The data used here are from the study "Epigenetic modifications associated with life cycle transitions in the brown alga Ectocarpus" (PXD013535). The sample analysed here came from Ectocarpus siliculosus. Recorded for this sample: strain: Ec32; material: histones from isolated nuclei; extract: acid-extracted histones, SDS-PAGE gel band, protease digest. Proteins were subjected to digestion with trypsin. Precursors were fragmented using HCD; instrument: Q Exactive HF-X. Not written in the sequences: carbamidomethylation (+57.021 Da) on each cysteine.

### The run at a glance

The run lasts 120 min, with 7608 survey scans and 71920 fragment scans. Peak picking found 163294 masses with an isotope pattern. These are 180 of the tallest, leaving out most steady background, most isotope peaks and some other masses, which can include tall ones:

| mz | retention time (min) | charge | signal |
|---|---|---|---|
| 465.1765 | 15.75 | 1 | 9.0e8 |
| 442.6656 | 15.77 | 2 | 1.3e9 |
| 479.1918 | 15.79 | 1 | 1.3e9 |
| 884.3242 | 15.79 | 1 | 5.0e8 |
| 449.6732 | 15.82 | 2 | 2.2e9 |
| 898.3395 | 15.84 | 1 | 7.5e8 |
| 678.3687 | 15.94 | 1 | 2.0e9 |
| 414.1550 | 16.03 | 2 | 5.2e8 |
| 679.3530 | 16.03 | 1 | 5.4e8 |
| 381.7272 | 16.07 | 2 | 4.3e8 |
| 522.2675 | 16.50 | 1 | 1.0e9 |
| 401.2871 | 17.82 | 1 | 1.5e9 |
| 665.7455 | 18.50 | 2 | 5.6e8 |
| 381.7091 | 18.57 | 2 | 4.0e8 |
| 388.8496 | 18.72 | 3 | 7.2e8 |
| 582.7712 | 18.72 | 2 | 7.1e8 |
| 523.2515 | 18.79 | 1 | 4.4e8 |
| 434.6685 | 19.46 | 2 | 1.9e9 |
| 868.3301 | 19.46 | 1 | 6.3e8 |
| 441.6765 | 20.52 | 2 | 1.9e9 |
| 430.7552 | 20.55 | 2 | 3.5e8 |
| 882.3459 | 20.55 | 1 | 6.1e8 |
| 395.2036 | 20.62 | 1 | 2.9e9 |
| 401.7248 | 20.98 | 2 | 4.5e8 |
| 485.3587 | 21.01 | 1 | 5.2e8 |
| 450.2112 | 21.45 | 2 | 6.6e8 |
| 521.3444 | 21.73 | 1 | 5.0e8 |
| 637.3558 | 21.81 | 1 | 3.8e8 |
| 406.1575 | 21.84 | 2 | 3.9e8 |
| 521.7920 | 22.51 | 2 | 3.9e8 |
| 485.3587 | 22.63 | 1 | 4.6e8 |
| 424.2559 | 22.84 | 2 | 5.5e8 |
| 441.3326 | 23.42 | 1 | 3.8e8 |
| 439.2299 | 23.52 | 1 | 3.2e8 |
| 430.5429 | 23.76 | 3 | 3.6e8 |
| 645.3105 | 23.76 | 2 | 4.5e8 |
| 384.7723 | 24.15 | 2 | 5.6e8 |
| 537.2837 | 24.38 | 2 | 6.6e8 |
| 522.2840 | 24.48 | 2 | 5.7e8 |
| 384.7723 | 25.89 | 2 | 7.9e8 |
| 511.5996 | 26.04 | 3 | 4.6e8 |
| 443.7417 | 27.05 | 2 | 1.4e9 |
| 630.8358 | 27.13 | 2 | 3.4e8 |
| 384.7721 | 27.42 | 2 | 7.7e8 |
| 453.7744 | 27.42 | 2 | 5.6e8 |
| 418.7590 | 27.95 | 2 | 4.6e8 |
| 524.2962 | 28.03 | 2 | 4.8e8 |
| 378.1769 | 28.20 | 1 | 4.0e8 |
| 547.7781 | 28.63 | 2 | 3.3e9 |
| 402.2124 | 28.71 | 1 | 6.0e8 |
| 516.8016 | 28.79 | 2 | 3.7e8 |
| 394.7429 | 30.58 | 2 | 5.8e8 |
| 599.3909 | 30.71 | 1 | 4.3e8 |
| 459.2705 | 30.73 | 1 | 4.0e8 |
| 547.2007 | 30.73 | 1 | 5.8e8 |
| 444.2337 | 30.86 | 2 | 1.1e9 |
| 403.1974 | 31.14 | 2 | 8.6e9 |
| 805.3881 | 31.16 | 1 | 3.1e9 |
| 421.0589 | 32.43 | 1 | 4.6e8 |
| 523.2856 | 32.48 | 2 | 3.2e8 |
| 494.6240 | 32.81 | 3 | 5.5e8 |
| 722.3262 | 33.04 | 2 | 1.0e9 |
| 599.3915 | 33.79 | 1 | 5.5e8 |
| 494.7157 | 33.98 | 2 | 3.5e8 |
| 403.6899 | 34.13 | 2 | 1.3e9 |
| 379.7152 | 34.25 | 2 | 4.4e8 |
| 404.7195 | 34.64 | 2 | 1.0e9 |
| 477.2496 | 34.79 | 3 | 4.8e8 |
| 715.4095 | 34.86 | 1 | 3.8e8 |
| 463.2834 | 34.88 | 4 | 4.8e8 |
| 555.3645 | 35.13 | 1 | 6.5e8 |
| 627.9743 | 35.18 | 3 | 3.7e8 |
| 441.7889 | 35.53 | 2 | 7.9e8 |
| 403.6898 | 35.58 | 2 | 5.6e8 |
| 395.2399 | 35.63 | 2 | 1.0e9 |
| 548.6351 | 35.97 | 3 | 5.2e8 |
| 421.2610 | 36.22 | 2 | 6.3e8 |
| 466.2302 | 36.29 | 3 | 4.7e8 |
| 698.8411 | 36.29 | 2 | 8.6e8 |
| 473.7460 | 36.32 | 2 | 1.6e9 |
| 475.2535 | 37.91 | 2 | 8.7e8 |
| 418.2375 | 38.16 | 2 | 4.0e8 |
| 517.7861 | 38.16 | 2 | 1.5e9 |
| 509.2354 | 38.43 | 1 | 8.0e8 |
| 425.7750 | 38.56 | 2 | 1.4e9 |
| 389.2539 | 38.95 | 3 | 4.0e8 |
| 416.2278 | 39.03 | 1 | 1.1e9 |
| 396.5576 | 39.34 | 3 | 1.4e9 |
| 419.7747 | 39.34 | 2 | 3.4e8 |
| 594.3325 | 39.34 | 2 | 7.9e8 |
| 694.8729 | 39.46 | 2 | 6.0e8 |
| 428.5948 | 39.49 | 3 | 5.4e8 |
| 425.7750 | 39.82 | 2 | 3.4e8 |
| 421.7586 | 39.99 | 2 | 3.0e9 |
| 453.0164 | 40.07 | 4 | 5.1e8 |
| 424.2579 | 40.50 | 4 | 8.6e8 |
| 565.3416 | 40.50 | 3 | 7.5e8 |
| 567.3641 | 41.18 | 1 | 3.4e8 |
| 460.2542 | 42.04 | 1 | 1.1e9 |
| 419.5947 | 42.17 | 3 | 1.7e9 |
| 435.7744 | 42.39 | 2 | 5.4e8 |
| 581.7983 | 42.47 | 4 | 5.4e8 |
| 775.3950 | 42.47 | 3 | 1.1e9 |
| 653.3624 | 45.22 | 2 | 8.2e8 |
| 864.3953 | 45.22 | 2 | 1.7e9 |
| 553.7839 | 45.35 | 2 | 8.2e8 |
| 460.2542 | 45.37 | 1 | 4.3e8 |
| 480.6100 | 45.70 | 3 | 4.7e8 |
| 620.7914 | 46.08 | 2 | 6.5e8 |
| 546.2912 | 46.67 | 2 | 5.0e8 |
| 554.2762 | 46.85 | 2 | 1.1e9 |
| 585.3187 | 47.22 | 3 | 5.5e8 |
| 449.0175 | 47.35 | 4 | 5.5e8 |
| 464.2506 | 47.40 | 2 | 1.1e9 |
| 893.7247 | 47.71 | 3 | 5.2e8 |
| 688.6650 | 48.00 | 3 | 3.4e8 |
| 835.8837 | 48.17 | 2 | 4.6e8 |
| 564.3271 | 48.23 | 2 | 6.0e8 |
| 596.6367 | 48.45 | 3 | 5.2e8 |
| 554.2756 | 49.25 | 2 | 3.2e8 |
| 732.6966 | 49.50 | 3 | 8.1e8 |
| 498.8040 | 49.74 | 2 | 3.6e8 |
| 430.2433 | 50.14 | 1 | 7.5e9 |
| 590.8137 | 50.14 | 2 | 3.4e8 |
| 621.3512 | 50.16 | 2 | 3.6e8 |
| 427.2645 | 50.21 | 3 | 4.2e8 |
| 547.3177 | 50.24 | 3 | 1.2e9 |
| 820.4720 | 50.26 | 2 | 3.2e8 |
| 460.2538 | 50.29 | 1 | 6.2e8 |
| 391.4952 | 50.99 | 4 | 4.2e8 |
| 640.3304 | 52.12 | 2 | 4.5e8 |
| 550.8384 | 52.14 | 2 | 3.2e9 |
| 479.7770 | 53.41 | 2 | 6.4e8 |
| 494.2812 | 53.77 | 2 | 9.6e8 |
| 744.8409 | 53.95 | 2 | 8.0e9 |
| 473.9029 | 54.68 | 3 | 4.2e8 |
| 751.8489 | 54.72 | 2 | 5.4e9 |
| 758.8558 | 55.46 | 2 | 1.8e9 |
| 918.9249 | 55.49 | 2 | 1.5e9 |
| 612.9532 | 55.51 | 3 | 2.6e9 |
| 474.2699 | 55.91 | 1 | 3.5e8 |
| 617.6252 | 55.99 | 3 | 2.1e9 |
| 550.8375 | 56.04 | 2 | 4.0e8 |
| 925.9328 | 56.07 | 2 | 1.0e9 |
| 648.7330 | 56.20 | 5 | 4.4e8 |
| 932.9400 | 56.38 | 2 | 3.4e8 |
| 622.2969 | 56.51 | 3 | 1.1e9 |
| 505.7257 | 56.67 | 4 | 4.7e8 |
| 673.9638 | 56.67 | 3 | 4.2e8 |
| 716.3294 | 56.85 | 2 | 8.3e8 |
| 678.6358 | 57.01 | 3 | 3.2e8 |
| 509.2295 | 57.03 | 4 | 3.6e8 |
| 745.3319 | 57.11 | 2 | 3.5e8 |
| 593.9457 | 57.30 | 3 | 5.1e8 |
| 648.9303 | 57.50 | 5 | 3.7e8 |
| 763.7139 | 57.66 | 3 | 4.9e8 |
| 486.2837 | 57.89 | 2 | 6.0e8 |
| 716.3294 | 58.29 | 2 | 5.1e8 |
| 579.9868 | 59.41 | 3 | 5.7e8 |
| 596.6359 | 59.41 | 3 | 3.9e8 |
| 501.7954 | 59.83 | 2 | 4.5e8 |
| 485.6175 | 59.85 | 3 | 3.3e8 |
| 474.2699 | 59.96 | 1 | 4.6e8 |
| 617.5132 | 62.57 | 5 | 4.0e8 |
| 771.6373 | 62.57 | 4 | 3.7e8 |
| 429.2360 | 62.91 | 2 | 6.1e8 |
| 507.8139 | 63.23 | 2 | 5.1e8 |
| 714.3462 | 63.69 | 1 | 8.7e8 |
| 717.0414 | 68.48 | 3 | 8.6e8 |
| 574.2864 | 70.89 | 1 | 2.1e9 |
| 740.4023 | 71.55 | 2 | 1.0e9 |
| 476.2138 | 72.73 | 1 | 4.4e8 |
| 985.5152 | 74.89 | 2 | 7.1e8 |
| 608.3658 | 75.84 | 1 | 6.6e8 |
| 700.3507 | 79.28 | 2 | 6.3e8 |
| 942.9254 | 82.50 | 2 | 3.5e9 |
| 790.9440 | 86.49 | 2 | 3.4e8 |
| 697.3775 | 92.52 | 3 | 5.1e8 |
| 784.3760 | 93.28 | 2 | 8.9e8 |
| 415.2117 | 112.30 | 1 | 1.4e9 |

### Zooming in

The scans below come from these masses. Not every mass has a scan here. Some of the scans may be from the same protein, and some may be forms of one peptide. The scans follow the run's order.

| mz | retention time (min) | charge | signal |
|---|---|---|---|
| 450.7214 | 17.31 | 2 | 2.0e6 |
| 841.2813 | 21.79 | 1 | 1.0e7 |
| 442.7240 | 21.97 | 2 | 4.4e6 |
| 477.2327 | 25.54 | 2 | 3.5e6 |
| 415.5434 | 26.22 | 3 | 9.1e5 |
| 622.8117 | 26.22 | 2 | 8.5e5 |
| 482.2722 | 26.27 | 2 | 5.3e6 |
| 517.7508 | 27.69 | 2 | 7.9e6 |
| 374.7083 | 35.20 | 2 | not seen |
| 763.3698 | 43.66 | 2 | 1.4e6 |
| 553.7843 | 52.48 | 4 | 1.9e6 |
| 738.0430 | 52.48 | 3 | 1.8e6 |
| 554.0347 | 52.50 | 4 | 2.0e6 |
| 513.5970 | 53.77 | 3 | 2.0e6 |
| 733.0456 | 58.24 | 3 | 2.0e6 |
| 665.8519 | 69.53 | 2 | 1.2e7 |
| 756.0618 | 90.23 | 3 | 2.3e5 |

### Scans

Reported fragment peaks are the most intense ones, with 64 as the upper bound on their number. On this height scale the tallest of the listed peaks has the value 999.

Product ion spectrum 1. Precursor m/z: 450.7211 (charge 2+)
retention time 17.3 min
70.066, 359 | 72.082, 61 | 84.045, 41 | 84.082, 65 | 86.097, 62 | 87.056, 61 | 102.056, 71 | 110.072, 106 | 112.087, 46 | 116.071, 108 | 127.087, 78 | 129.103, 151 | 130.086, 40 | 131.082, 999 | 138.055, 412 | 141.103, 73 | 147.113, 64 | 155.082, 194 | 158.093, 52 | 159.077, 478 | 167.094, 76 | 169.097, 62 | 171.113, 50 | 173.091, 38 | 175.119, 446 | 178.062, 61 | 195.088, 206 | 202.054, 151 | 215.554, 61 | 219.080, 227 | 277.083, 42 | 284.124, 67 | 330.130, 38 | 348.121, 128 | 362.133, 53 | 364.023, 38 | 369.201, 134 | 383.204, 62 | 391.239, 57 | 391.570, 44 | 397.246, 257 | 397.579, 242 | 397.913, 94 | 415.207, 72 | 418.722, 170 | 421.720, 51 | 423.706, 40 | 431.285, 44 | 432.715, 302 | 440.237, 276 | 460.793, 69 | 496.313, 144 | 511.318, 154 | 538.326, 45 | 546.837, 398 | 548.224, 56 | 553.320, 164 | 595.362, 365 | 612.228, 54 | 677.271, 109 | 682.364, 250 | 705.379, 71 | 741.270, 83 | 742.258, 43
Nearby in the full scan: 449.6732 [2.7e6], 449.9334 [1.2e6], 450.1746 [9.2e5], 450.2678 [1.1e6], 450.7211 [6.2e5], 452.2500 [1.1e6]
Top hit: AM[Oxidation]EIAGHR 99%
Protein: YbjN domain-containing protein (Esi_0133_0037, D7FJD8)
Fragment matches:
70.066, 359 none | 72.082, 61 none | 84.045, 41 Imm-E-H2O | 84.082, 65 none | 86.097, 62 Imm-L/I | 87.056, 61 none | 102.056, 71 Imm-E | 110.072, 106 Imm-H | 112.087, 46 Imm-R-NH3 | 116.071, 108 none | 127.087, 78 none | 129.103, 151 none | 130.086, 40 none | 131.082, 999 none | 138.055, 412 none | 141.103, 73 none | 147.113, 64 none | 155.082, 194 b2-CH4SO | 158.093, 52 y1-NH3 | 159.077, 478 none | 167.094, 76 none | 169.097, 62 none | 171.113, 50 none | 173.091, 38 none | 175.119, 446 y1 | 178.062, 61 none | 195.088, 206 none | 202.054, 151 none | 215.554, 61 none | 219.080, 227 b2 | 277.083, 42 none | 284.124, 67 b3-CH4SO | 330.130, 38 none | 348.121, 128 b3 | 362.133, 53 none | 364.023, 38 none | 369.201, 134 y3 | 383.204, 62 y7-CH4SO^2+ | 391.239, 57 none | 391.570, 44 none | 397.246, 257 none | 397.579, 242 none | 397.913, 94 none | 415.207, 72 y7^2+ | 418.722, 170 p-CH4SO^2+ | 421.720, 51 none | 423.706, 40 none | 431.285, 44 none | 432.715, 302 none | 440.237, 276 y4 | 460.793, 69 none | 496.313, 144 none | 511.318, 154 none | 538.326, 45 none | 546.837, 398 none | 548.224, 56 none | 553.320, 164 y5 | 595.362, 365 none | 612.228, 54 none | 677.271, 109 none | 682.364, 250 y6 | 705.379, 71 none | 741.270, 83 none | 742.258, 43 none

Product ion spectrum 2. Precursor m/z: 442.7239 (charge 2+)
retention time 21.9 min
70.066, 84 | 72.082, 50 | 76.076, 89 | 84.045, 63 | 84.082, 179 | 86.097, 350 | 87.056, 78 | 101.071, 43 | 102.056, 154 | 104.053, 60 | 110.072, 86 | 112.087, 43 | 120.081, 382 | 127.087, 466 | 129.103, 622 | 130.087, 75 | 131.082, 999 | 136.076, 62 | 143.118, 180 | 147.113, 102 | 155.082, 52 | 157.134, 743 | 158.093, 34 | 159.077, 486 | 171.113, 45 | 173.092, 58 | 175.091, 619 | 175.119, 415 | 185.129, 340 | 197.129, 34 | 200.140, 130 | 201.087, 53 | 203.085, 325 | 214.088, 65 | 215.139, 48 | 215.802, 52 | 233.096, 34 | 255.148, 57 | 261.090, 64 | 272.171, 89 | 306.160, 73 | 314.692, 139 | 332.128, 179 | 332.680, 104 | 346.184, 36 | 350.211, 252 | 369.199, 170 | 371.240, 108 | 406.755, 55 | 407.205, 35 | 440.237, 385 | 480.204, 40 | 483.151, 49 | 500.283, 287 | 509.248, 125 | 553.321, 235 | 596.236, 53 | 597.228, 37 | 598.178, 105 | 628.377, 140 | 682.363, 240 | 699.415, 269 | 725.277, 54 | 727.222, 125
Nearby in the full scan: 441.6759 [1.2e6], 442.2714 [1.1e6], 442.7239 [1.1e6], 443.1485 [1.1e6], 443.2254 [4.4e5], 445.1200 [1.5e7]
Relative to scan 1, this peptide measures about 15.99 Da lighter. Shared peaks include that scan's y1, y3, y4, y5 and y6. Shifted by that mass, divided by the ion's charge: that scan's b2 to 203.085, b3 to 332.128, y7^2+ to 407.205.
Top hit: AMEIAGHR 99%
Protein: YbjN domain-containing protein (Esi_0133_0037, D7FJD8)
Fragment matches:
70.066, 84 none | 72.082, 50 none | 76.076, 89 none | 84.045, 63 Imm-E-H2O | 84.082, 179 none | 86.097, 350 Imm-L/I | 87.056, 78 none | 101.071, 43 none | 102.056, 154 Imm-E | 104.053, 60 Imm-M | 110.072, 86 Imm-H | 112.087, 43 Imm-R-NH3 | 120.081, 382 none | 127.087, 466 none | 129.103, 622 none | 130.087, 75 none | 131.082, 999 none | 136.076, 62 none | 143.118, 180 none | 147.113, 102 none | 155.082, 52 none | 157.134, 743 none | 158.093, 34 y1-NH3 | 159.077, 486 none | 171.113, 45 none | 173.092, 58 none | 175.091, 619 a2 | 175.119, 415 y1 | 185.129, 340 none | 197.129, 34 none | 200.140, 130 none | 201.087, 53 none | 203.085, 325 b2 | 214.088, 65 none | 215.139, 48 none | 215.802, 52 none | 233.096, 34 none | 255.148, 57 none | 261.090, 64 none | 272.171, 89 none | 306.160, 73 none | 314.692, 139 none | 332.128, 179 b3 | 332.680, 104 y6-H2O^2+ | 346.184, 36 none | 350.211, 252 none | 369.199, 170 y3 | 371.240, 108 none | 406.755, 55 none | 407.205, 35 y7^2+ | 440.237, 385 y4 | 480.204, 40 none | 483.151, 49 none | 500.283, 287 none | 509.248, 125 none | 553.321, 235 y5 | 596.236, 53 none | 597.228, 37 none | 598.178, 105 none | 628.377, 140 none | 682.363, 240 y6 | 699.415, 269 none | 725.277, 54 none | 727.222, 125 none

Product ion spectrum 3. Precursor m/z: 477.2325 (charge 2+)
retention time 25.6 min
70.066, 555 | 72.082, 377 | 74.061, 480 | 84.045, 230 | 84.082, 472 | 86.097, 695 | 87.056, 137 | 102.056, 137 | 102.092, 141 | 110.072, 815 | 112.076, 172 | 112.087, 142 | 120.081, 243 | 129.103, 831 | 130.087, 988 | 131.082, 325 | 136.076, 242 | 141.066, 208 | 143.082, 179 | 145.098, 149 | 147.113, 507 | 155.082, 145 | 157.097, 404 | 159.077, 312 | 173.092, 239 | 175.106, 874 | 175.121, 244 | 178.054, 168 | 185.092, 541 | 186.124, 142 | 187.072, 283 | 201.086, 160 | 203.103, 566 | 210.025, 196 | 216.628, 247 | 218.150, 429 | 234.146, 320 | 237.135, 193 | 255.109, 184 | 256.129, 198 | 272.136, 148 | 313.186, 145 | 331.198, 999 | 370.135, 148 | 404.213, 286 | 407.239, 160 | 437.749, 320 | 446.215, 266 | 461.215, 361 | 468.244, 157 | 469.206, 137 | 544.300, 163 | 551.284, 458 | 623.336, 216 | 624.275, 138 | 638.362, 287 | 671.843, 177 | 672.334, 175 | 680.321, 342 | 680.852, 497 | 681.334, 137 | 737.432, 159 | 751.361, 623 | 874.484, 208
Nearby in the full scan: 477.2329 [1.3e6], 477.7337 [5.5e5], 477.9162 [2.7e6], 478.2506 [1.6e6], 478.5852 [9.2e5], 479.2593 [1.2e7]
Top hit: TTAEFGEAK 99%
Protein: YbjN domain-containing protein (Esi_0133_0037, D7FJD8)
Fragment matches:
70.066, 555 none | 72.082, 377 none | 74.061, 480 a1 | 84.045, 230 Imm-E-H2O | 84.082, 472 Imm-K-NH3 | 86.097, 695 none | 87.056, 137 none | 102.056, 137 Imm-E | 102.092, 141 none | 110.072, 815 none | 112.076, 172 none | 112.087, 142 none | 120.081, 243 Imm-F | 129.103, 831 y1-H2O | 130.087, 988 y1-NH3 | 131.082, 325 none | 136.076, 242 none | 141.066, 208 none | 143.082, 179 none | 145.098, 149 none | 147.113, 507 y1 | 155.082, 145 none | 157.097, 404 none | 159.077, 312 none | 173.092, 239 none | 175.106, 874 a2 | 175.121, 244 none | 178.054, 168 none | 185.092, 541 b2-H2O | 186.124, 142 none | 187.072, 283 none | 201.086, 160 none | 203.103, 566 b2 | 210.025, 196 none | 216.628, 247 none | 218.150, 429 y2 | 234.146, 320 none | 237.135, 193 none | 255.109, 184 none | 256.129, 198 b3-H2O | 272.136, 148 none | 313.186, 145 none | 331.198, 999 none | 370.135, 148 none | 404.213, 286 y4 | 407.239, 160 none | 437.749, 320 none | 446.215, 266 none | 461.215, 361 none | 468.244, 157 none | 469.206, 137 none | 544.300, 163 none | 551.284, 458 y5 | 623.336, 216 none | 624.275, 138 none | 638.362, 287 none | 671.843, 177 none | 672.334, 175 none | 680.321, 342 y6 | 680.852, 497 none | 681.334, 137 none | 737.432, 159 none | 751.361, 623 y7 | 874.484, 208 none

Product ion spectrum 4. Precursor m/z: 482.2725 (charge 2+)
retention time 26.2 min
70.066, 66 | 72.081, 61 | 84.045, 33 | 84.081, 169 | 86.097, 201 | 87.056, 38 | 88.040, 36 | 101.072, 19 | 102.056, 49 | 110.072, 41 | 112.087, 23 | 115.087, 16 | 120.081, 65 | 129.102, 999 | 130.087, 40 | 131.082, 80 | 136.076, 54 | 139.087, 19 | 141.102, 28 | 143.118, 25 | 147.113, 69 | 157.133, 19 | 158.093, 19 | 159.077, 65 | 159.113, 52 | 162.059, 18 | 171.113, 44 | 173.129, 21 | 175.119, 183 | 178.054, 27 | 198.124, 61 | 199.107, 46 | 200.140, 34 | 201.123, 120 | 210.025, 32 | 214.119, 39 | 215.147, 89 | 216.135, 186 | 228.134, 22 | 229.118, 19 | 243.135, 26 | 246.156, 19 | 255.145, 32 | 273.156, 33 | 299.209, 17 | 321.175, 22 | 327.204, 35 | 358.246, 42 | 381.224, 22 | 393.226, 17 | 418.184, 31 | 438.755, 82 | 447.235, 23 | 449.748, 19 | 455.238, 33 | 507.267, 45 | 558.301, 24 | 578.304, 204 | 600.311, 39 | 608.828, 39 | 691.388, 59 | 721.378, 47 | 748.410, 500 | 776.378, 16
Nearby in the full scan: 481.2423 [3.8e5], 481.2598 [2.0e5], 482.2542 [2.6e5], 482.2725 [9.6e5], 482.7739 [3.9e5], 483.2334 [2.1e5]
Top hit: SKGIANFAR 99%
Protein: YbjN domain-containing protein (Esi_0133_0037, D7FJD8)
Fragment matches:
70.066, 66 none | 72.081, 61 none | 84.045, 33 none | 84.081, 169 Imm-K-NH3 | 86.097, 201 Imm-L/I | 87.056, 38 Imm-N | 88.040, 36 none | 101.072, 19 none | 102.056, 49 none | 110.072, 41 none | 112.087, 23 Imm-R-NH3 | 115.087, 16 none | 120.081, 65 Imm-F | 129.102, 999 none | 130.087, 40 none | 131.082, 80 none | 136.076, 54 none | 139.087, 19 none | 141.102, 28 none | 143.118, 25 none | 147.113, 69 none | 157.133, 19 none | 158.093, 19 y1-NH3 | 159.077, 65 none | 159.113, 52 none | 162.059, 18 none | 171.113, 44 none | 173.129, 21 none | 175.119, 183 y1 | 178.054, 27 none | 198.124, 61 b2-H2O | 199.107, 46 b2-NH3 | 200.140, 34 none | 201.123, 120 none | 210.025, 32 none | 214.119, 39 none | 215.147, 89 none | 216.135, 186 b2 | 228.134, 22 none | 229.118, 19 none | 243.135, 26 none | 246.156, 19 y2 | 255.145, 32 b3-H2O | 273.156, 33 b3 | 299.209, 17 KGI internal | 321.175, 22 none | 327.204, 35 none | 358.246, 42 none | 381.224, 22 none | 393.226, 17 y3 | 418.184, 31 none | 438.755, 82 y8^2+ | 447.235, 23 none | 449.748, 19 none | 455.238, 33 none | 507.267, 45 y4 | 558.301, 24 none | 578.304, 204 y5 | 600.311, 39 none | 608.828, 39 none | 691.388, 59 y6 | 721.378, 47 none | 748.410, 500 y7 | 776.378, 16 none

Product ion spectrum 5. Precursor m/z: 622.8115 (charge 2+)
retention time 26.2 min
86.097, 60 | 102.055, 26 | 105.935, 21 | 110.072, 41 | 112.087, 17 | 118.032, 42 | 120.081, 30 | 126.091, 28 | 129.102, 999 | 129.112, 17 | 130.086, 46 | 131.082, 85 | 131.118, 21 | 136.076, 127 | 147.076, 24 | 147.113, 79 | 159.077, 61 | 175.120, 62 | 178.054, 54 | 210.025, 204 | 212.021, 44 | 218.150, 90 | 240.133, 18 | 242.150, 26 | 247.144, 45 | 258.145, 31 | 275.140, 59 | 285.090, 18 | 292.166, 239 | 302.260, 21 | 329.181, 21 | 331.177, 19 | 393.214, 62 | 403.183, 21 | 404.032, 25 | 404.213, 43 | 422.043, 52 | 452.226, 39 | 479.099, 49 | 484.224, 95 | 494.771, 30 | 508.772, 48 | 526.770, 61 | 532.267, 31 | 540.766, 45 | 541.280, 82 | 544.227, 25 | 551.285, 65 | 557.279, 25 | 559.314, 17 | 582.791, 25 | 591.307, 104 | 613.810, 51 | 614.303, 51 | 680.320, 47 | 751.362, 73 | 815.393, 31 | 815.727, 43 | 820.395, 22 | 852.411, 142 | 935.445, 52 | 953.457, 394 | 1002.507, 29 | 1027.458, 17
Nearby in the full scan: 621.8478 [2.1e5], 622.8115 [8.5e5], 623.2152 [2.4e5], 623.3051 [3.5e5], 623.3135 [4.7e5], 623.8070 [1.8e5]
Compared with scan 3, this peptide measures about 291.16 Da heavier. Shared peaks include that scan's y1, y2, y4, y5, y6 and y7.
Top hit: YKTTAEFGEAK 99%
Protein: YbjN domain-containing protein (Esi_0133_0037, D7FJD8)
Fragment matches:
86.097, 60 none | 102.055, 26 Imm-E | 105.935, 21 none | 110.072, 41 none | 112.087, 17 none | 118.032, 42 none | 120.081, 30 Imm-F | 126.091, 28 none | 129.102, 999 y1-H2O | 129.112, 17 none | 130.086, 46 y1-NH3 | 131.082, 85 none | 131.118, 21 none | 136.076, 127 Imm-Y | 147.076, 24 none | 147.113, 79 y1 | 159.077, 61 none | 175.120, 62 none | 178.054, 54 none | 210.025, 204 none | 212.021, 44 none | 218.150, 90 y2 | 240.133, 18 none | 242.150, 26 none | 247.144, 45 none | 258.145, 31 none | 275.140, 59 b2-NH3 | 285.090, 18 none | 292.166, 239 b2 | 302.260, 21 none | 329.181, 21 y3-H2O | 331.177, 19 none | 393.214, 62 b3 | 403.183, 21 TTAE internal | 404.032, 25 none | 404.213, 43 y4 | 422.043, 52 none | 452.226, 39 none | 479.099, 49 none | 484.224, 95 none | 494.771, 30 none | 508.772, 48 none | 526.770, 61 none | 532.267, 31 none | 540.766, 45 none | 541.280, 82 y10^2+ | 544.227, 25 none | 551.285, 65 y5 | 557.279, 25 none | 559.314, 17 none | 582.791, 25 none | 591.307, 104 none | 613.810, 51 p-H2O^2+ | 614.303, 51 p-NH3^2+ | 680.320, 47 y6 | 751.362, 73 y7 | 815.393, 31 none | 815.727, 43 none | 820.395, 22 none | 852.411, 142 y8 | 935.445, 52 y9-H2O | 953.457, 394 y9 | 1002.507, 29 none | 1027.458, 17 none

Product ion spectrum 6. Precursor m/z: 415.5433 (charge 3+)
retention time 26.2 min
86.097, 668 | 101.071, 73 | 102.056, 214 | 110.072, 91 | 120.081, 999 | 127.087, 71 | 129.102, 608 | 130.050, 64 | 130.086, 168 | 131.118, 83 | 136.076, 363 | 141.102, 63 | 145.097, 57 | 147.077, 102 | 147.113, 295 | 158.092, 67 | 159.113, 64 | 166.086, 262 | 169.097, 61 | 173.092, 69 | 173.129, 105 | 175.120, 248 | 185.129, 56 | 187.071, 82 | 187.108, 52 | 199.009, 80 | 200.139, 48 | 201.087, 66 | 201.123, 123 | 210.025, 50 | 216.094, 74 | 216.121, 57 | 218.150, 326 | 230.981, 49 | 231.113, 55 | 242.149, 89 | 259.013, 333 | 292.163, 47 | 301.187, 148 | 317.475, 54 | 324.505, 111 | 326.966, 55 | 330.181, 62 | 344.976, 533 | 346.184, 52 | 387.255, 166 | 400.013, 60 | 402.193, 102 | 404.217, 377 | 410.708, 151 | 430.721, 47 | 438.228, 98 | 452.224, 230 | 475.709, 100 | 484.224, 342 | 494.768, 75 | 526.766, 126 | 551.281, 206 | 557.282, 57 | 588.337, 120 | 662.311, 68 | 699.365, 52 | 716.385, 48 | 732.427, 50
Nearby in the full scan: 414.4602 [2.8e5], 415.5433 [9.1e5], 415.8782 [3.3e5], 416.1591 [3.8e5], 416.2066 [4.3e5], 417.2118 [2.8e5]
Same neutral mass as scan 5, in a different charge state and at about the same time. Shared peaks include that scan's b2, y1, y2, y4 and y5.
Top hit: YKTTAEFGEAK 99%
Protein: YbjN domain-containing protein (Esi_0133_0037, D7FJD8)
Fragment matches:
86.097, 668 none | 101.071, 73 none | 102.056, 214 Imm-E | 110.072, 91 none | 120.081, 999 Imm-F | 127.087, 71 none | 129.102, 608 y1-H2O | 130.050, 64 none | 130.086, 168 y1-NH3 | 131.118, 83 none | 136.076, 363 Imm-Y | 141.102, 63 none | 145.097, 57 none | 147.077, 102 none | 147.113, 295 y1 | 158.092, 67 none | 159.113, 64 none | 166.086, 262 none | 169.097, 61 none | 173.092, 69 none | 173.129, 105 none | 175.120, 248 none | 185.129, 56 none | 187.071, 82 none | 187.108, 52 none | 199.009, 80 none | 200.139, 48 y2-H2O | 201.087, 66 none | 201.123, 123 y2-NH3 | 210.025, 50 none | 216.094, 74 none | 216.121, 57 none | 218.150, 326 y2 | 230.981, 49 none | 231.113, 55 none | 242.149, 89 none | 259.013, 333 none | 292.163, 47 b2 | 301.187, 148 none | 317.475, 54 none | 324.505, 111 none | 326.966, 55 none | 330.181, 62 none | 344.976, 533 none | 346.184, 52 none | 387.255, 166 none | 400.013, 60 none | 402.193, 102 none | 404.217, 377 y4 | 410.708, 151 none | 430.721, 47 none | 438.228, 98 none | 452.224, 230 none | 475.709, 100 none | 484.224, 342 none | 494.768, 75 none | 526.766, 126 none | 551.281, 206 y5 | 557.282, 57 none | 588.337, 120 none | 662.311, 68 y6-H2O | 699.365, 52 none | 716.385, 48 none | 732.427, 50 none

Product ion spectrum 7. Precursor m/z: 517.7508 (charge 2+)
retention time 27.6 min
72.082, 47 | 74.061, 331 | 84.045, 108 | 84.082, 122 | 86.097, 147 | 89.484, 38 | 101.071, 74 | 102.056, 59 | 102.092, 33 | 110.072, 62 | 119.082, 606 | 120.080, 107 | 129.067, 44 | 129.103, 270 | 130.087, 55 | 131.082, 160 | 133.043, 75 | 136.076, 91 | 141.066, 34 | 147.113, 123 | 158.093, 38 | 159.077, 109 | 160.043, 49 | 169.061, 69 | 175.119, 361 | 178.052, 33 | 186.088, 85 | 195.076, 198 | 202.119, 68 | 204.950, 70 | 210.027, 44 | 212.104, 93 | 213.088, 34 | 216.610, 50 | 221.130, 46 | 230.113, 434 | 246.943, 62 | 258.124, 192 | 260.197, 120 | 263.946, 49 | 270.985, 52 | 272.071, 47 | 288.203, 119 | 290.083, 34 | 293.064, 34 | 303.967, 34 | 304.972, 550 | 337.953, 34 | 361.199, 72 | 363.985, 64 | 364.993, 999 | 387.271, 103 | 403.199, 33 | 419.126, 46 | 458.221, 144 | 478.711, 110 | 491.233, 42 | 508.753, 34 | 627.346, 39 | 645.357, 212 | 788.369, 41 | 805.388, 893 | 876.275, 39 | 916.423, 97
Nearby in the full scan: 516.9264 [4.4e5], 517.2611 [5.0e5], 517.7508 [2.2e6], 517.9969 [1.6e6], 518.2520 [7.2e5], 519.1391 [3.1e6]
Top hit: TQCEEVLR 99%
Protein: YbjN domain-containing protein (Esi_0133_0037, D7FJD8)
Fragment matches:
72.082, 47 Imm-V | 74.061, 331 a1 | 84.045, 108 Imm-E-H2O | 84.082, 122 none | 86.097, 147 Imm-L/I | 89.484, 38 none | 101.071, 74 Imm-Q | 102.056, 59 Imm-E | 102.092, 33 none | 110.072, 62 none | 119.082, 606 none | 120.080, 107 none | 129.067, 44 none | 129.103, 270 none | 130.087, 55 none | 131.082, 160 none | 133.043, 75 Imm-C(cam) | 136.076, 91 none | 141.066, 34 none | 147.113, 123 none | 158.093, 38 y1-NH3 | 159.077, 109 none | 160.043, 49 none | 169.061, 69 none | 175.119, 361 y1 | 178.052, 33 none | 186.088, 85 none | 195.076, 198 none | 202.119, 68 a2 | 204.950, 70 none | 210.027, 44 none | 212.104, 93 b2-H2O | 213.088, 34 b2-NH3 | 216.610, 50 none | 221.130, 46 none | 230.113, 434 b2 | 246.943, 62 none | 258.124, 192 none | 260.197, 120 none | 263.946, 49 none | 270.985, 52 none | 272.071, 47 none | 288.203, 119 y2 | 290.083, 34 none | 293.064, 34 none | 303.967, 34 none | 304.972, 550 none | 337.953, 34 none | 361.199, 72 none | 363.985, 64 none | 364.993, 999 none | 387.271, 103 y3 | 403.199, 33 y6^2+ | 419.126, 46 CEE internal | 458.221, 144 y7-H2O^2+ | 478.711, 110 none | 491.233, 42 none | 508.753, 34 none | 627.346, 39 y5-H2O | 645.357, 212 y5 | 788.369, 41 none | 805.388, 893 y6 | 876.275, 39 none | 916.423, 97 y7-NH3

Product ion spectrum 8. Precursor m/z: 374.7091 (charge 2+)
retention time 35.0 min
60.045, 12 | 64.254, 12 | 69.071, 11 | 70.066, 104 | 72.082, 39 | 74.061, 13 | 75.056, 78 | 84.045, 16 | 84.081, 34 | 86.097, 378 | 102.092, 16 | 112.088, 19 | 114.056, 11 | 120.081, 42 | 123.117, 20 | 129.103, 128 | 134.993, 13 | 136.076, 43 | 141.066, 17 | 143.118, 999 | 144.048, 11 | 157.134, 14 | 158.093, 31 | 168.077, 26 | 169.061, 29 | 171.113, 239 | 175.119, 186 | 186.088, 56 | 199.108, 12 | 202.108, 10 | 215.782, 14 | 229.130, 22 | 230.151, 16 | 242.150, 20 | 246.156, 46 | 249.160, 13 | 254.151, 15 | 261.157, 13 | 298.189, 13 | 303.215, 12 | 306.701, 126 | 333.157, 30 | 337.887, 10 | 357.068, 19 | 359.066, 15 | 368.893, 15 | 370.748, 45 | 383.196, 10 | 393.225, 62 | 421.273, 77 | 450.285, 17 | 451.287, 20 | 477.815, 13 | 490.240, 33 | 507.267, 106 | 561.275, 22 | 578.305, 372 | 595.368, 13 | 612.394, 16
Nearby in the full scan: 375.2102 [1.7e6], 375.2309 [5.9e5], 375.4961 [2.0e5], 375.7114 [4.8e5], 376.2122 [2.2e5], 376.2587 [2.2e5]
Relative to scan 4, the neutral mass is about 215.13 Da lighter. The peaks in common include scan 4's y1, y2, y3, y4 and y5.
Top hit: GIANFAR 80%
Protein: YbjN domain-containing protein (Esi_0133_0037, D7FJD8), if the peptide is right
Fragment matches:
60.045, 12 none | 64.254, 12 none | 69.071, 11 none | 70.066, 104 none | 72.082, 39 none | 74.061, 13 none | 75.056, 78 none | 84.045, 16 none | 84.081, 34 none | 86.097, 378 Imm-L/I | 102.092, 16 none | 112.088, 19 Imm-R-NH3 | 114.056, 11 none | 120.081, 42 Imm-F | 123.117, 20 none | 129.103, 128 none | 134.993, 13 none | 136.076, 43 none | 141.066, 17 none | 143.118, 999 a2 | 144.048, 11 none | 157.134, 14 none | 158.093, 31 y1-NH3 | 168.077, 26 none | 169.061, 29 none | 171.113, 239 b2 | 175.119, 186 y1 | 186.088, 56 AN internal | 199.108, 12 none | 202.108, 10 none | 215.782, 14 none | 229.130, 22 y2-NH3 | 230.151, 16 none | 242.150, 20 b3 | 246.156, 46 y2 | 249.160, 13 none | 254.151, 15 none | 261.157, 13 none | 298.189, 13 none | 303.215, 12 none | 306.701, 126 none | 333.157, 30 ANF internal | 337.887, 10 none | 357.068, 19 none | 359.066, 15 none | 368.893, 15 none | 370.748, 45 none | 383.196, 10 none | 393.225, 62 y3 | 421.273, 77 none | 450.285, 17 none | 451.287, 20 none | 477.815, 13 none | 490.240, 33 y4-NH3 | 507.267, 106 y4 | 561.275, 22 y5-NH3 | 578.305, 372 y5 | 595.368, 13 none | 612.394, 16 none

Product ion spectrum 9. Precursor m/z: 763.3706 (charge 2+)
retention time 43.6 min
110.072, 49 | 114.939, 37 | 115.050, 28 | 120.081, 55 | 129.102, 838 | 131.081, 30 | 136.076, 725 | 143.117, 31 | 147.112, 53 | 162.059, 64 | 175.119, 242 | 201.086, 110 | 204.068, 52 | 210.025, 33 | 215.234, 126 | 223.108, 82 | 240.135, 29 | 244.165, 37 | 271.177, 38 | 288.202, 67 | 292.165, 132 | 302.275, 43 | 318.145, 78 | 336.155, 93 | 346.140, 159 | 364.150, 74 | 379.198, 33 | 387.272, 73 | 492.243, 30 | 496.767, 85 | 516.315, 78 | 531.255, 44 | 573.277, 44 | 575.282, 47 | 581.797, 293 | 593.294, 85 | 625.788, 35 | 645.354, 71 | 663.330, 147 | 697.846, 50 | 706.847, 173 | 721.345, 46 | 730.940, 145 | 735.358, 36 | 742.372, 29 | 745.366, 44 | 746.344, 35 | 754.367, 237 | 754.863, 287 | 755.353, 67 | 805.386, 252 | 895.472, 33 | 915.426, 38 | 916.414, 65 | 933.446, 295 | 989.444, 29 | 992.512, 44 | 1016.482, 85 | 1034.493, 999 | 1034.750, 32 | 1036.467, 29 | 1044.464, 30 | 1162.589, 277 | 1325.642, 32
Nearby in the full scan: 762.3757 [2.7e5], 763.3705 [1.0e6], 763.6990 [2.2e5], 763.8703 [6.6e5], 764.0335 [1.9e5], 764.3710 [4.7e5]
Against scan 7, this peptide measures about 491.24 Da heavier. Recurring here: scan 7's y1, y2, y3, y5 and y6. Moved by the same mass: scan 7's b2 to 721.345 (b6 here).
Top hit: [Acetyl]-ASYKTQCEEVLR 99%
Protein: YbjN domain-containing protein (Esi_0133_0037, D7FJD8)
Fragment matches:
110.072, 49 none | 114.939, 37 none | 115.050, 28 none | 120.081, 55 none | 129.102, 838 none | 131.081, 30 none | 136.076, 725 Imm-Y | 143.117, 31 none | 147.112, 53 none | 162.059, 64 none | 175.119, 242 y1 | 201.086, 110 b2 | 204.068, 52 none | 210.025, 33 none | 215.234, 126 none | 223.108, 82 none | 240.135, 29 none | 244.165, 37 none | 271.177, 38 y2-NH3 | 288.202, 67 y2 | 292.165, 132 YK internal | 302.275, 43 none | 318.145, 78 none | 336.155, 93 a3 | 346.140, 159 b3-H2O | 364.150, 74 b3 | 379.198, 33 SYK internal | 387.272, 73 y3 | 492.243, 30 b4 | 496.767, 85 none | 516.315, 78 y4 | 531.255, 44 none | 573.277, 44 y9-NH3^2+ | 575.282, 47 b5-H2O | 581.797, 293 y9^2+ | 593.294, 85 b5 | 625.788, 35 none | 645.354, 71 y5 | 663.330, 147 y10^2+ | 697.846, 50 y11-H2O^2+ | 706.847, 173 y11^2+ | 721.345, 46 b6 | 730.940, 145 none | 735.358, 36 none | 742.372, 29 none | 745.366, 44 none | 746.344, 35 none | 754.367, 237 p-H2O^2+ | 754.863, 287 p-NH3^2+ | 755.353, 67 none | 805.386, 252 y6 | 895.472, 33 none | 915.426, 38 y7-H2O | 916.414, 65 y7-NH3 | 933.446, 295 y7 | 989.444, 29 none | 992.512, 44 none | 1016.482, 85 y8-H2O | 1034.493, 999 y8 | 1034.750, 32 none | 1036.467, 29 none | 1044.464, 30 none | 1162.589, 277 y9 | 1325.642, 32 y10

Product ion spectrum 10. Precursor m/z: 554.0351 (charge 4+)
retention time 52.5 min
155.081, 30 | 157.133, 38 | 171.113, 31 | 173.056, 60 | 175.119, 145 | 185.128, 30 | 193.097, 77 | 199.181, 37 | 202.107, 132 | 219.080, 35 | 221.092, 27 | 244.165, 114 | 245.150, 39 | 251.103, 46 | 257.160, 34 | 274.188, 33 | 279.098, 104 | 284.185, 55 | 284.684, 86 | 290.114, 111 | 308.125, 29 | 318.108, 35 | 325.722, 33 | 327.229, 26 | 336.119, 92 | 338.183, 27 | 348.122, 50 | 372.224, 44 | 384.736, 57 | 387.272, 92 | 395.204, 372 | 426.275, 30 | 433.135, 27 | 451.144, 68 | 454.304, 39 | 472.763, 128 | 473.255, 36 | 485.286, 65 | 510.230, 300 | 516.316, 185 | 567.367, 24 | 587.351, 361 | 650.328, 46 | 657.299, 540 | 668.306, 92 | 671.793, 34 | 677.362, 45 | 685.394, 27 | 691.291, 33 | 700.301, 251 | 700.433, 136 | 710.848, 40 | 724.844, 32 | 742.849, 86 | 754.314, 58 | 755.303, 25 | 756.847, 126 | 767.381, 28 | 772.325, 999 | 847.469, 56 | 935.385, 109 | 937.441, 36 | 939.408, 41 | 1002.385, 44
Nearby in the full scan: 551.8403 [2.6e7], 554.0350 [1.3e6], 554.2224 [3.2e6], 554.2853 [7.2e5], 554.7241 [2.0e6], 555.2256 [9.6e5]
Top hit: AM[Oxidation]EIAGHRGGGSSDGLLAEIVR at M+1 90%
Protein: YbjN domain-containing protein (Esi_0133_0037, D7FJD8)
Fragment matches:
155.081, 30 b2-CH4SO | 157.133, 38 none | 171.113, 31 none | 173.056, 60 none | 175.119, 145 y1 | 185.128, 30 none | 193.097, 77 none | 199.181, 37 none | 202.107, 132 none | 219.080, 35 b2 | 221.092, 27 none | 244.165, 114 none | 245.150, 39 none | 251.103, 46 none | 257.160, 34 y2-NH3 | 274.188, 33 y2 | 279.098, 104 none | 284.185, 55 none | 284.684, 86 none | 290.114, 111 none | 308.125, 29 none | 318.108, 35 none | 325.722, 33 none | 327.229, 26 none | 336.119, 92 none | 338.183, 27 none | 348.122, 50 b3 | 372.224, 44 none | 384.736, 57 none | 387.272, 92 y3 | 395.204, 372 none | 426.275, 30 none | 433.135, 27 none | 451.144, 68 none | 454.304, 39 none | 472.763, 128 none | 473.255, 36 none | 485.286, 65 none | 510.230, 300 none | 516.316, 185 y4 | 567.367, 24 none | 587.351, 361 y5 | 650.328, 46 none | 657.299, 540 none | 668.306, 92 none | 671.793, 34 b14^2+ | 677.362, 45 none | 685.394, 27 none | 691.291, 33 none | 700.301, 251 b15^2+ | 700.433, 136 y6 | 710.848, 40 none | 724.844, 32 none | 742.849, 86 none | 754.314, 58 none | 755.303, 25 none | 756.847, 126 b16^2+ | 767.381, 28 none | 772.325, 999 none | 847.469, 56 none | 935.385, 109 none | 937.441, 36 none | 939.408, 41 none | 1002.385, 44 none

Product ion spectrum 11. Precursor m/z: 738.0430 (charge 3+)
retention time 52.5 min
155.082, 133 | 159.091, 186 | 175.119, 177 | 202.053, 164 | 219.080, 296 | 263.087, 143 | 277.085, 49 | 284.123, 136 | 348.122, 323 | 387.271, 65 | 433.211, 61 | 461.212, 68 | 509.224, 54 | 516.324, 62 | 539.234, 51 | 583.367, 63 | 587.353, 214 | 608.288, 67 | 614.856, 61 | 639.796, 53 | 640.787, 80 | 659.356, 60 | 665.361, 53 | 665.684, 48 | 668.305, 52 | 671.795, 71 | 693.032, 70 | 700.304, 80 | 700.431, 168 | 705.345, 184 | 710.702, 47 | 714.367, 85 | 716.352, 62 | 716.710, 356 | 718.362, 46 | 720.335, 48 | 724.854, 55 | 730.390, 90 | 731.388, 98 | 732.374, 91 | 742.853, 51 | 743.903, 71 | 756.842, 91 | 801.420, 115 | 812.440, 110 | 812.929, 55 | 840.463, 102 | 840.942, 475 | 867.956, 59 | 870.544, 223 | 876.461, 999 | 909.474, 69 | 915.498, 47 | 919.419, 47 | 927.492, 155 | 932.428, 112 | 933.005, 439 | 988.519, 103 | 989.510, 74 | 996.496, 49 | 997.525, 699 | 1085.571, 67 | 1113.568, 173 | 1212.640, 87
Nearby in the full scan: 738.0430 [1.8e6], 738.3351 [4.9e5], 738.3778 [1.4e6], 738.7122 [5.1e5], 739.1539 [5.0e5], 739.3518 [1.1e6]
Relative to scan 1, this peptide measures about 1311.68 Da heavier. Shared peaks include scan 1's b2, b3 and y1.
Top hit: AM[Oxidation]EIAGHRGGGSSDGLLAEIVR 99%
Protein: YbjN domain-containing protein (Esi_0133_0037, D7FJD8)
Fragment matches:
155.082, 133 b2-CH4SO | 159.091, 186 none | 175.119, 177 y1 | 202.053, 164 none | 219.080, 296 b2 | 263.087, 143 none | 277.085, 49 M[Oxidation]E internal | 284.123, 136 b3-CH4SO | 348.122, 323 b3 | 387.271, 65 y3 | 433.211, 61 a4 | 461.212, 68 b4 | 509.224, 54 none | 516.324, 62 none | 539.234, 51 none | 583.367, 63 none | 587.353, 214 y5 | 608.288, 67 none | 614.856, 61 none | 639.796, 53 none | 640.787, 80 none | 659.356, 60 none | 665.361, 53 none | 665.684, 48 none | 668.305, 52 none | 671.795, 71 b14^2+ | 693.032, 70 none | 700.304, 80 b15^2+ | 700.431, 168 y6 | 705.345, 184 none | 710.702, 47 none | 714.367, 85 y21^3+ | 716.352, 62 none | 716.710, 356 p-CH4SO^3+ | 718.362, 46 none | 720.335, 48 none | 724.854, 55 none | 730.390, 90 none | 731.388, 98 none | 732.374, 91 p-NH3^3+ | 742.853, 51 none | 743.903, 71 y15^2+ | 756.842, 91 b16^2+ | 801.420, 115 none | 812.440, 110 y16^2+ | 812.929, 55 none | 840.463, 102 none | 840.942, 475 y17^2+ | 867.956, 59 y18-NH3^2+ | 870.544, 223 y8 | 876.461, 999 y18^2+ | 909.474, 69 none | 915.498, 47 none | 919.419, 47 none | 927.492, 155 none | 932.428, 112 none | 933.005, 439 y19^2+ | 988.519, 103 y20-H2O^2+ | 989.510, 74 none | 996.496, 49 none | 997.525, 699 y20^2+ | 1085.571, 67 none | 1113.568, 173 none | 1212.640, 87 none

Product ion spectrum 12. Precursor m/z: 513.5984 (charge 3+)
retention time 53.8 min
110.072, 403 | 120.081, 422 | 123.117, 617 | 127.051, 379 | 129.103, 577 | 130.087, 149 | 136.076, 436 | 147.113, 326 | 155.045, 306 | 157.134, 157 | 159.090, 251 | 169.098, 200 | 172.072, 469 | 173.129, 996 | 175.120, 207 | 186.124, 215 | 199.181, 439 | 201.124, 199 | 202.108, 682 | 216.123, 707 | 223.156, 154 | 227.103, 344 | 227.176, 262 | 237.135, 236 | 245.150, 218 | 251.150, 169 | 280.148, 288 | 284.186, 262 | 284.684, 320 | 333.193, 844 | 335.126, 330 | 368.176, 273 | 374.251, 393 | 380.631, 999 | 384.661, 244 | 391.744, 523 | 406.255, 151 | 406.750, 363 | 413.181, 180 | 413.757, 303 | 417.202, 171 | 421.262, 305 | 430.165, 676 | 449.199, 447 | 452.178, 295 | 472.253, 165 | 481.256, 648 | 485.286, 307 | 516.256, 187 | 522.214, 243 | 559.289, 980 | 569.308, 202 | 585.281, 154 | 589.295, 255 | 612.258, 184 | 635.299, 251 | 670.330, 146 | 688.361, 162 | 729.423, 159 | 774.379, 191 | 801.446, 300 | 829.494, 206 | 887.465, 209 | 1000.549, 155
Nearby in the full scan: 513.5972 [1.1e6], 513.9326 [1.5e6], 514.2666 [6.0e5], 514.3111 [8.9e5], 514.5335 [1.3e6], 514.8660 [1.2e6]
Top hit: GNMVHILSQPEWK 99%
Protein: YbjN domain-containing protein (Esi_0133_0037, D7FJD8)
Fragment matches:
110.072, 403 Imm-H | 120.081, 422 none | 123.117, 617 none | 127.051, 379 none | 129.103, 577 y1-H2O | 130.087, 149 y1-NH3 | 136.076, 436 none | 147.113, 326 y1 | 155.045, 306 b2-NH3 | 157.134, 157 none | 159.090, 251 Imm-W | 169.098, 200 none | 172.072, 469 b2 | 173.129, 996 none | 175.120, 207 none | 186.124, 215 none | 199.181, 439 none | 201.124, 199 none | 202.108, 682 none | 216.123, 707 none | 223.156, 154 none | 227.103, 344 none | 227.176, 262 none | 237.135, 236 none | 245.150, 218 none | 251.150, 169 none | 280.148, 288 y4^2+ | 284.186, 262 none | 284.684, 320 none | 333.193, 844 y2 | 335.126, 330 none | 368.176, 273 MVH internal | 374.251, 393 none | 380.631, 999 none | 384.661, 244 none | 391.744, 523 none | 406.255, 151 none | 406.750, 363 none | 413.181, 180 PEW internal | 413.757, 303 none | 417.202, 171 none | 421.262, 305 none | 430.165, 676 none | 449.199, 447 none | 452.178, 295 none | 472.253, 165 none | 481.256, 648 none | 485.286, 307 none | 516.256, 187 none | 522.214, 243 b5-NH3 | 559.289, 980 y4 | 569.308, 202 y9^2+ | 585.281, 154 none | 589.295, 255 none | 612.258, 184 none | 635.299, 251 b6-NH3 | 670.330, 146 none | 688.361, 162 none | 729.423, 159 none | 774.379, 191 y6 | 801.446, 300 none | 829.494, 206 none | 887.465, 209 y7 | 1000.549, 155 y8

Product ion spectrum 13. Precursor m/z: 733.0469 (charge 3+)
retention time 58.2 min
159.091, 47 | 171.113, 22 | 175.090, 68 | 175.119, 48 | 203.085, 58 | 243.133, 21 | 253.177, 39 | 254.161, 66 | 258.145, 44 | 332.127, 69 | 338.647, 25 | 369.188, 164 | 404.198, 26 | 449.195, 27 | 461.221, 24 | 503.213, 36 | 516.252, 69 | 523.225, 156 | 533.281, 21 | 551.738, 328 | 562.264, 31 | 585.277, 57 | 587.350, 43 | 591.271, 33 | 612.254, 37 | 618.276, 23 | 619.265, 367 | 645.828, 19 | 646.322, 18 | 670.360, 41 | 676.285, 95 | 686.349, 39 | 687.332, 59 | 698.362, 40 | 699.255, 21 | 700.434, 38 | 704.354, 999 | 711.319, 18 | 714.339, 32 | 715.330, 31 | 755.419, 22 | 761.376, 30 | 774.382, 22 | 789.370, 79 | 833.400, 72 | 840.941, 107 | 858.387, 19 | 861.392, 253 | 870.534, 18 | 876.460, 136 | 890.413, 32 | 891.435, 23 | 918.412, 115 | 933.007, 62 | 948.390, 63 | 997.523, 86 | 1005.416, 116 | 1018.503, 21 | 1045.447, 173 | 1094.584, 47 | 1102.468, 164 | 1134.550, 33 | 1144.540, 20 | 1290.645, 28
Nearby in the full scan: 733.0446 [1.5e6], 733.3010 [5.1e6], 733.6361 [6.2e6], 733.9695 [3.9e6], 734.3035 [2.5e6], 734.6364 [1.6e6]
Top hit: AMEIAGHRGGGSSDGLLAEIVR at M+1 90%
Protein: YbjN domain-containing protein (Esi_0133_0037, D7FJD8)
Fragment matches:
159.091, 47 none | 171.113, 22 none | 175.090, 68 a2 | 175.119, 48 y1 | 203.085, 58 b2 | 243.133, 21 none | 253.177, 39 none | 254.161, 66 none | 258.145, 44 none | 332.127, 69 b3 | 338.647, 25 none | 369.188, 164 none | 404.198, 26 none | 449.195, 27 none | 461.221, 24 none | 503.213, 36 none | 516.252, 69 b5 | 523.225, 156 none | 533.281, 21 none | 551.738, 328 none | 562.264, 31 none | 585.277, 57 none | 587.350, 43 y5 | 591.271, 33 none | 612.254, 37 none | 618.276, 23 none | 619.265, 367 none | 645.828, 19 none | 646.322, 18 none | 670.360, 41 none | 676.285, 95 none | 686.349, 39 none | 687.332, 59 none | 698.362, 40 none | 699.255, 21 none | 700.434, 38 y6 | 704.354, 999 none | 711.319, 18 none | 714.339, 32 none | 715.330, 31 none | 755.419, 22 none | 761.376, 30 none | 774.382, 22 none | 789.370, 79 none | 833.400, 72 none | 840.941, 107 y17^2+ | 858.387, 19 none | 861.392, 253 none | 870.534, 18 y8 | 876.460, 136 y18^2+ | 890.413, 32 none | 891.435, 23 none | 918.412, 115 none | 933.007, 62 y19^2+ | 948.390, 63 none | 997.523, 86 y20^2+ | 1005.416, 116 none | 1018.503, 21 none | 1045.447, 173 none | 1094.584, 47 none | 1102.468, 164 none | 1134.550, 33 none | 1144.540, 20 none | 1290.645, 28 none

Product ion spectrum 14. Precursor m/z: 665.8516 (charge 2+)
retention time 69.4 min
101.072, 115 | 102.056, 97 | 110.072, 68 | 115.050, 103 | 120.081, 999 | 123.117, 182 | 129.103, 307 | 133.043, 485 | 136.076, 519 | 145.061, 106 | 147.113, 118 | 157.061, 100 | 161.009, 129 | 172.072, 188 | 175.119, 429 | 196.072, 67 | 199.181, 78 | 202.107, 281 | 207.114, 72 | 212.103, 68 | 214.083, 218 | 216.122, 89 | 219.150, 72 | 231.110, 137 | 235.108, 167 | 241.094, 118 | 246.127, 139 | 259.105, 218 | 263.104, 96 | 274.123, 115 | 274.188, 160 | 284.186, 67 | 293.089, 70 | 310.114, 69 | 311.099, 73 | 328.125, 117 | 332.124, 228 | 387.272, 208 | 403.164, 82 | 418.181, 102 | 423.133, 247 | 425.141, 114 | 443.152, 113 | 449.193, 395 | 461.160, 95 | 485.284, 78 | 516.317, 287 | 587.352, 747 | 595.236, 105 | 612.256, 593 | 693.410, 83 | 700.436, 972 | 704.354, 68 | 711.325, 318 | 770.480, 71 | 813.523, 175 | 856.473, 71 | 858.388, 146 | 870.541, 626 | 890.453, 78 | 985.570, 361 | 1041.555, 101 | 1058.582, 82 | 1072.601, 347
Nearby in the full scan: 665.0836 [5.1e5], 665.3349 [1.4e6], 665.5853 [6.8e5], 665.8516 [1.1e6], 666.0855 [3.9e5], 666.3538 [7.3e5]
Compared with scan 11, the neutral mass is about 881.42 Da lighter. Recurring here: that scan's y1, y3, y5, y6 and y8.
Top hit: GGGSSDGLLAEIVR 99%
Protein: YbjN domain-containing protein (Esi_0133_0037, D7FJD8)
Fragment matches:
101.072, 115 none | 102.056, 97 Imm-E | 110.072, 68 none | 115.050, 103 b2 | 120.081, 999 none | 123.117, 182 none | 129.103, 307 none | 133.043, 485 none | 136.076, 519 none | 145.061, 106 none | 147.113, 118 none | 157.061, 100 none | 161.009, 129 none | 172.072, 188 b3 | 175.119, 429 y1 | 196.072, 67 none | 199.181, 78 none | 202.107, 281 none | 207.114, 72 none | 212.103, 68 none | 214.083, 218 none | 216.122, 89 none | 219.150, 72 none | 231.110, 137 a4 | 235.108, 167 none | 241.094, 118 b4-H2O | 246.127, 139 none | 259.105, 218 b4 | 263.104, 96 none | 274.123, 115 none | 274.188, 160 y2 | 284.186, 67 none | 293.089, 70 none | 310.114, 69 none | 311.099, 73 none | 328.125, 117 b5-H2O | 332.124, 228 none | 387.272, 208 y3 | 403.164, 82 none | 418.181, 102 none | 423.133, 247 none | 425.141, 114 none | 443.152, 113 b6-H2O | 449.193, 395 none | 461.160, 95 b6 | 485.284, 78 none | 516.317, 287 y4 | 587.352, 747 y5 | 595.236, 105 none | 612.256, 593 none | 693.410, 83 none | 700.436, 972 y6 | 704.354, 68 none | 711.325, 318 none | 770.480, 71 none | 813.523, 175 y7 | 856.473, 71 none | 858.388, 146 none | 870.541, 626 y8 | 890.453, 78 none | 985.570, 361 y9 | 1041.555, 101 none | 1058.582, 82 none | 1072.601, 347 y10

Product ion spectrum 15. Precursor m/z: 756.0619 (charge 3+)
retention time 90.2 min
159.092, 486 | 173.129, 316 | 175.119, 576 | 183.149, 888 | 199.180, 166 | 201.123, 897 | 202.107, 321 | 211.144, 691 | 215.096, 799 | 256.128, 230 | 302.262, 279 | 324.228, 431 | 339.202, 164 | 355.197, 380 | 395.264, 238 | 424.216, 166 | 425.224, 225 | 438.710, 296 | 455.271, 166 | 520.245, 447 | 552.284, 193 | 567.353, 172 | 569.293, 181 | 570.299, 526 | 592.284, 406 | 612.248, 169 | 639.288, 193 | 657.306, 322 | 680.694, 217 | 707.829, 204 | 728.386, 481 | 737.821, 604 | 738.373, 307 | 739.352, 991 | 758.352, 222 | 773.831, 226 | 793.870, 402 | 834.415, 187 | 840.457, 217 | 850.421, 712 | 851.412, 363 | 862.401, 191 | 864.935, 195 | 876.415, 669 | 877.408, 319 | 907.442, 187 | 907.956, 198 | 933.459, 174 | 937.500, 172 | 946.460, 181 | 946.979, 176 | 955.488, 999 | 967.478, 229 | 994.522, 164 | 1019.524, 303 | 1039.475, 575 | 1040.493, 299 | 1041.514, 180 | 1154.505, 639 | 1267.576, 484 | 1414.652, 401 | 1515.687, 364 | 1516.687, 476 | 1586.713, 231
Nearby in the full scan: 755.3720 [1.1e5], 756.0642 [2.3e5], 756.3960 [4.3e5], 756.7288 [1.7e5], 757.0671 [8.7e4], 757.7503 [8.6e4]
Top hit: DIKPILATFLDYHFSCGLR 99%
Protein: YbjN domain-containing protein (Esi_0133_0037, D7FJD8)
Fragment matches:
159.092, 486 none | 173.129, 316 none | 175.119, 576 y1 | 183.149, 888 PI-CO internal | 199.180, 166 none | 201.123, 897 a2 | 202.107, 321 none | 211.144, 691 PI internal | 215.096, 799 none | 256.128, 230 none | 302.262, 279 none | 324.228, 431 PIL internal | 339.202, 164 b3-H2O | 355.197, 380 none | 395.264, 238 PILA internal | 424.216, 166 none | 425.224, 225 none | 438.710, 296 y7^2+ | 455.271, 166 none | 520.245, 447 y8^2+ | 552.284, 193 none | 567.353, 172 b5 | 569.293, 181 none | 570.299, 526 none | 592.284, 406 y5 | 612.248, 169 none | 639.288, 193 none | 657.306, 322 none | 680.694, 217 none | 707.829, 204 y11^2+ | 728.386, 481 none | 737.821, 604 none | 738.373, 307 none | 739.352, 991 y6 | 758.352, 222 y12^2+ | 773.831, 226 none | 793.870, 402 y13^2+ | 834.415, 187 none | 840.457, 217 none | 850.421, 712 y14^2+ | 851.412, 363 none | 862.401, 191 none | 864.935, 195 none | 876.415, 669 y7 | 877.408, 319 none | 907.442, 187 none | 907.956, 198 none | 933.459, 174 none | 937.500, 172 none | 946.460, 181 none | 946.979, 176 y16-NH3^2+ | 955.488, 999 y16^2+ | 967.478, 229 none | 994.522, 164 none | 1019.524, 303 y17^2+ | 1039.475, 575 y8 | 1040.493, 299 none | 1041.514, 180 none | 1154.505, 639 y9 | 1267.576, 484 y10 | 1414.652, 401 y11 | 1515.687, 364 y12 | 1516.687, 476 y12 isotope | 1586.713, 231 y13

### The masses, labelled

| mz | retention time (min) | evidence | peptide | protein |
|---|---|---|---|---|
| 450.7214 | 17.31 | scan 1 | AM[Oxidation]EIAGHR | YbjN domain-containing protein (D7FJD8) |
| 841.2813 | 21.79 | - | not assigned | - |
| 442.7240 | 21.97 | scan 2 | AMEIAGHR | YbjN domain-containing protein (D7FJD8) |
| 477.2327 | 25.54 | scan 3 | TTAEFGEAK | YbjN domain-containing protein (D7FJD8) |
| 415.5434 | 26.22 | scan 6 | YKTTAEFGEAK | YbjN domain-containing protein (D7FJD8) |
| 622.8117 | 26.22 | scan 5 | YKTTAEFGEAK | YbjN domain-containing protein (D7FJD8) |
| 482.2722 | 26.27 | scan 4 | SKGIANFAR | YbjN domain-containing protein (D7FJD8) |
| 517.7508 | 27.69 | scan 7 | TQCEEVLR | YbjN domain-containing protein (D7FJD8) |
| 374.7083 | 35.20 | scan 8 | GIANFAR (uncertain) | YbjN domain-containing protein (D7FJD8), if the peptide is right |
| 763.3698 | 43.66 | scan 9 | [Acetyl]-ASYKTQCEEVLR | YbjN domain-containing protein (D7FJD8) |
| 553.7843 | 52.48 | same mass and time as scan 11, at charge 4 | AM[Oxidation]EIAGHRGGGSSDGLLAEIVR | YbjN domain-containing protein (D7FJD8) |
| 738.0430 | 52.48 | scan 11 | AM[Oxidation]EIAGHRGGGSSDGLLAEIVR | YbjN domain-containing protein (D7FJD8) |
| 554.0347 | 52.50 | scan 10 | AM[Oxidation]EIAGHRGGGSSDGLLAEIVR at M+1 | YbjN domain-containing protein (D7FJD8) |
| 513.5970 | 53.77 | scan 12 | GNMVHILSQPEWK | YbjN domain-containing protein (D7FJD8) |
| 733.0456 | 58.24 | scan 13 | AMEIAGHRGGGSSDGLLAEIVR at M+1 | YbjN domain-containing protein (D7FJD8) |
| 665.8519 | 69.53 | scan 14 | GGGSSDGLLAEIVR | YbjN domain-containing protein (D7FJD8) |
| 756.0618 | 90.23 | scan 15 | DIKPILATFLDYHFSCGLR | YbjN domain-containing protein (D7FJD8) |

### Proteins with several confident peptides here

- Scans 1, 2, 3, 4, 5, 6, 7, 9, 10, 11, 12, 13, 14 and 15: 10 peptides of YbjN domain-containing protein (Esi_0133_0037, D7FJD8). These scans cover residues 2-22, 55-67, 104-133 and 151-172 of its 176 residues. Scan 8 may belong here too.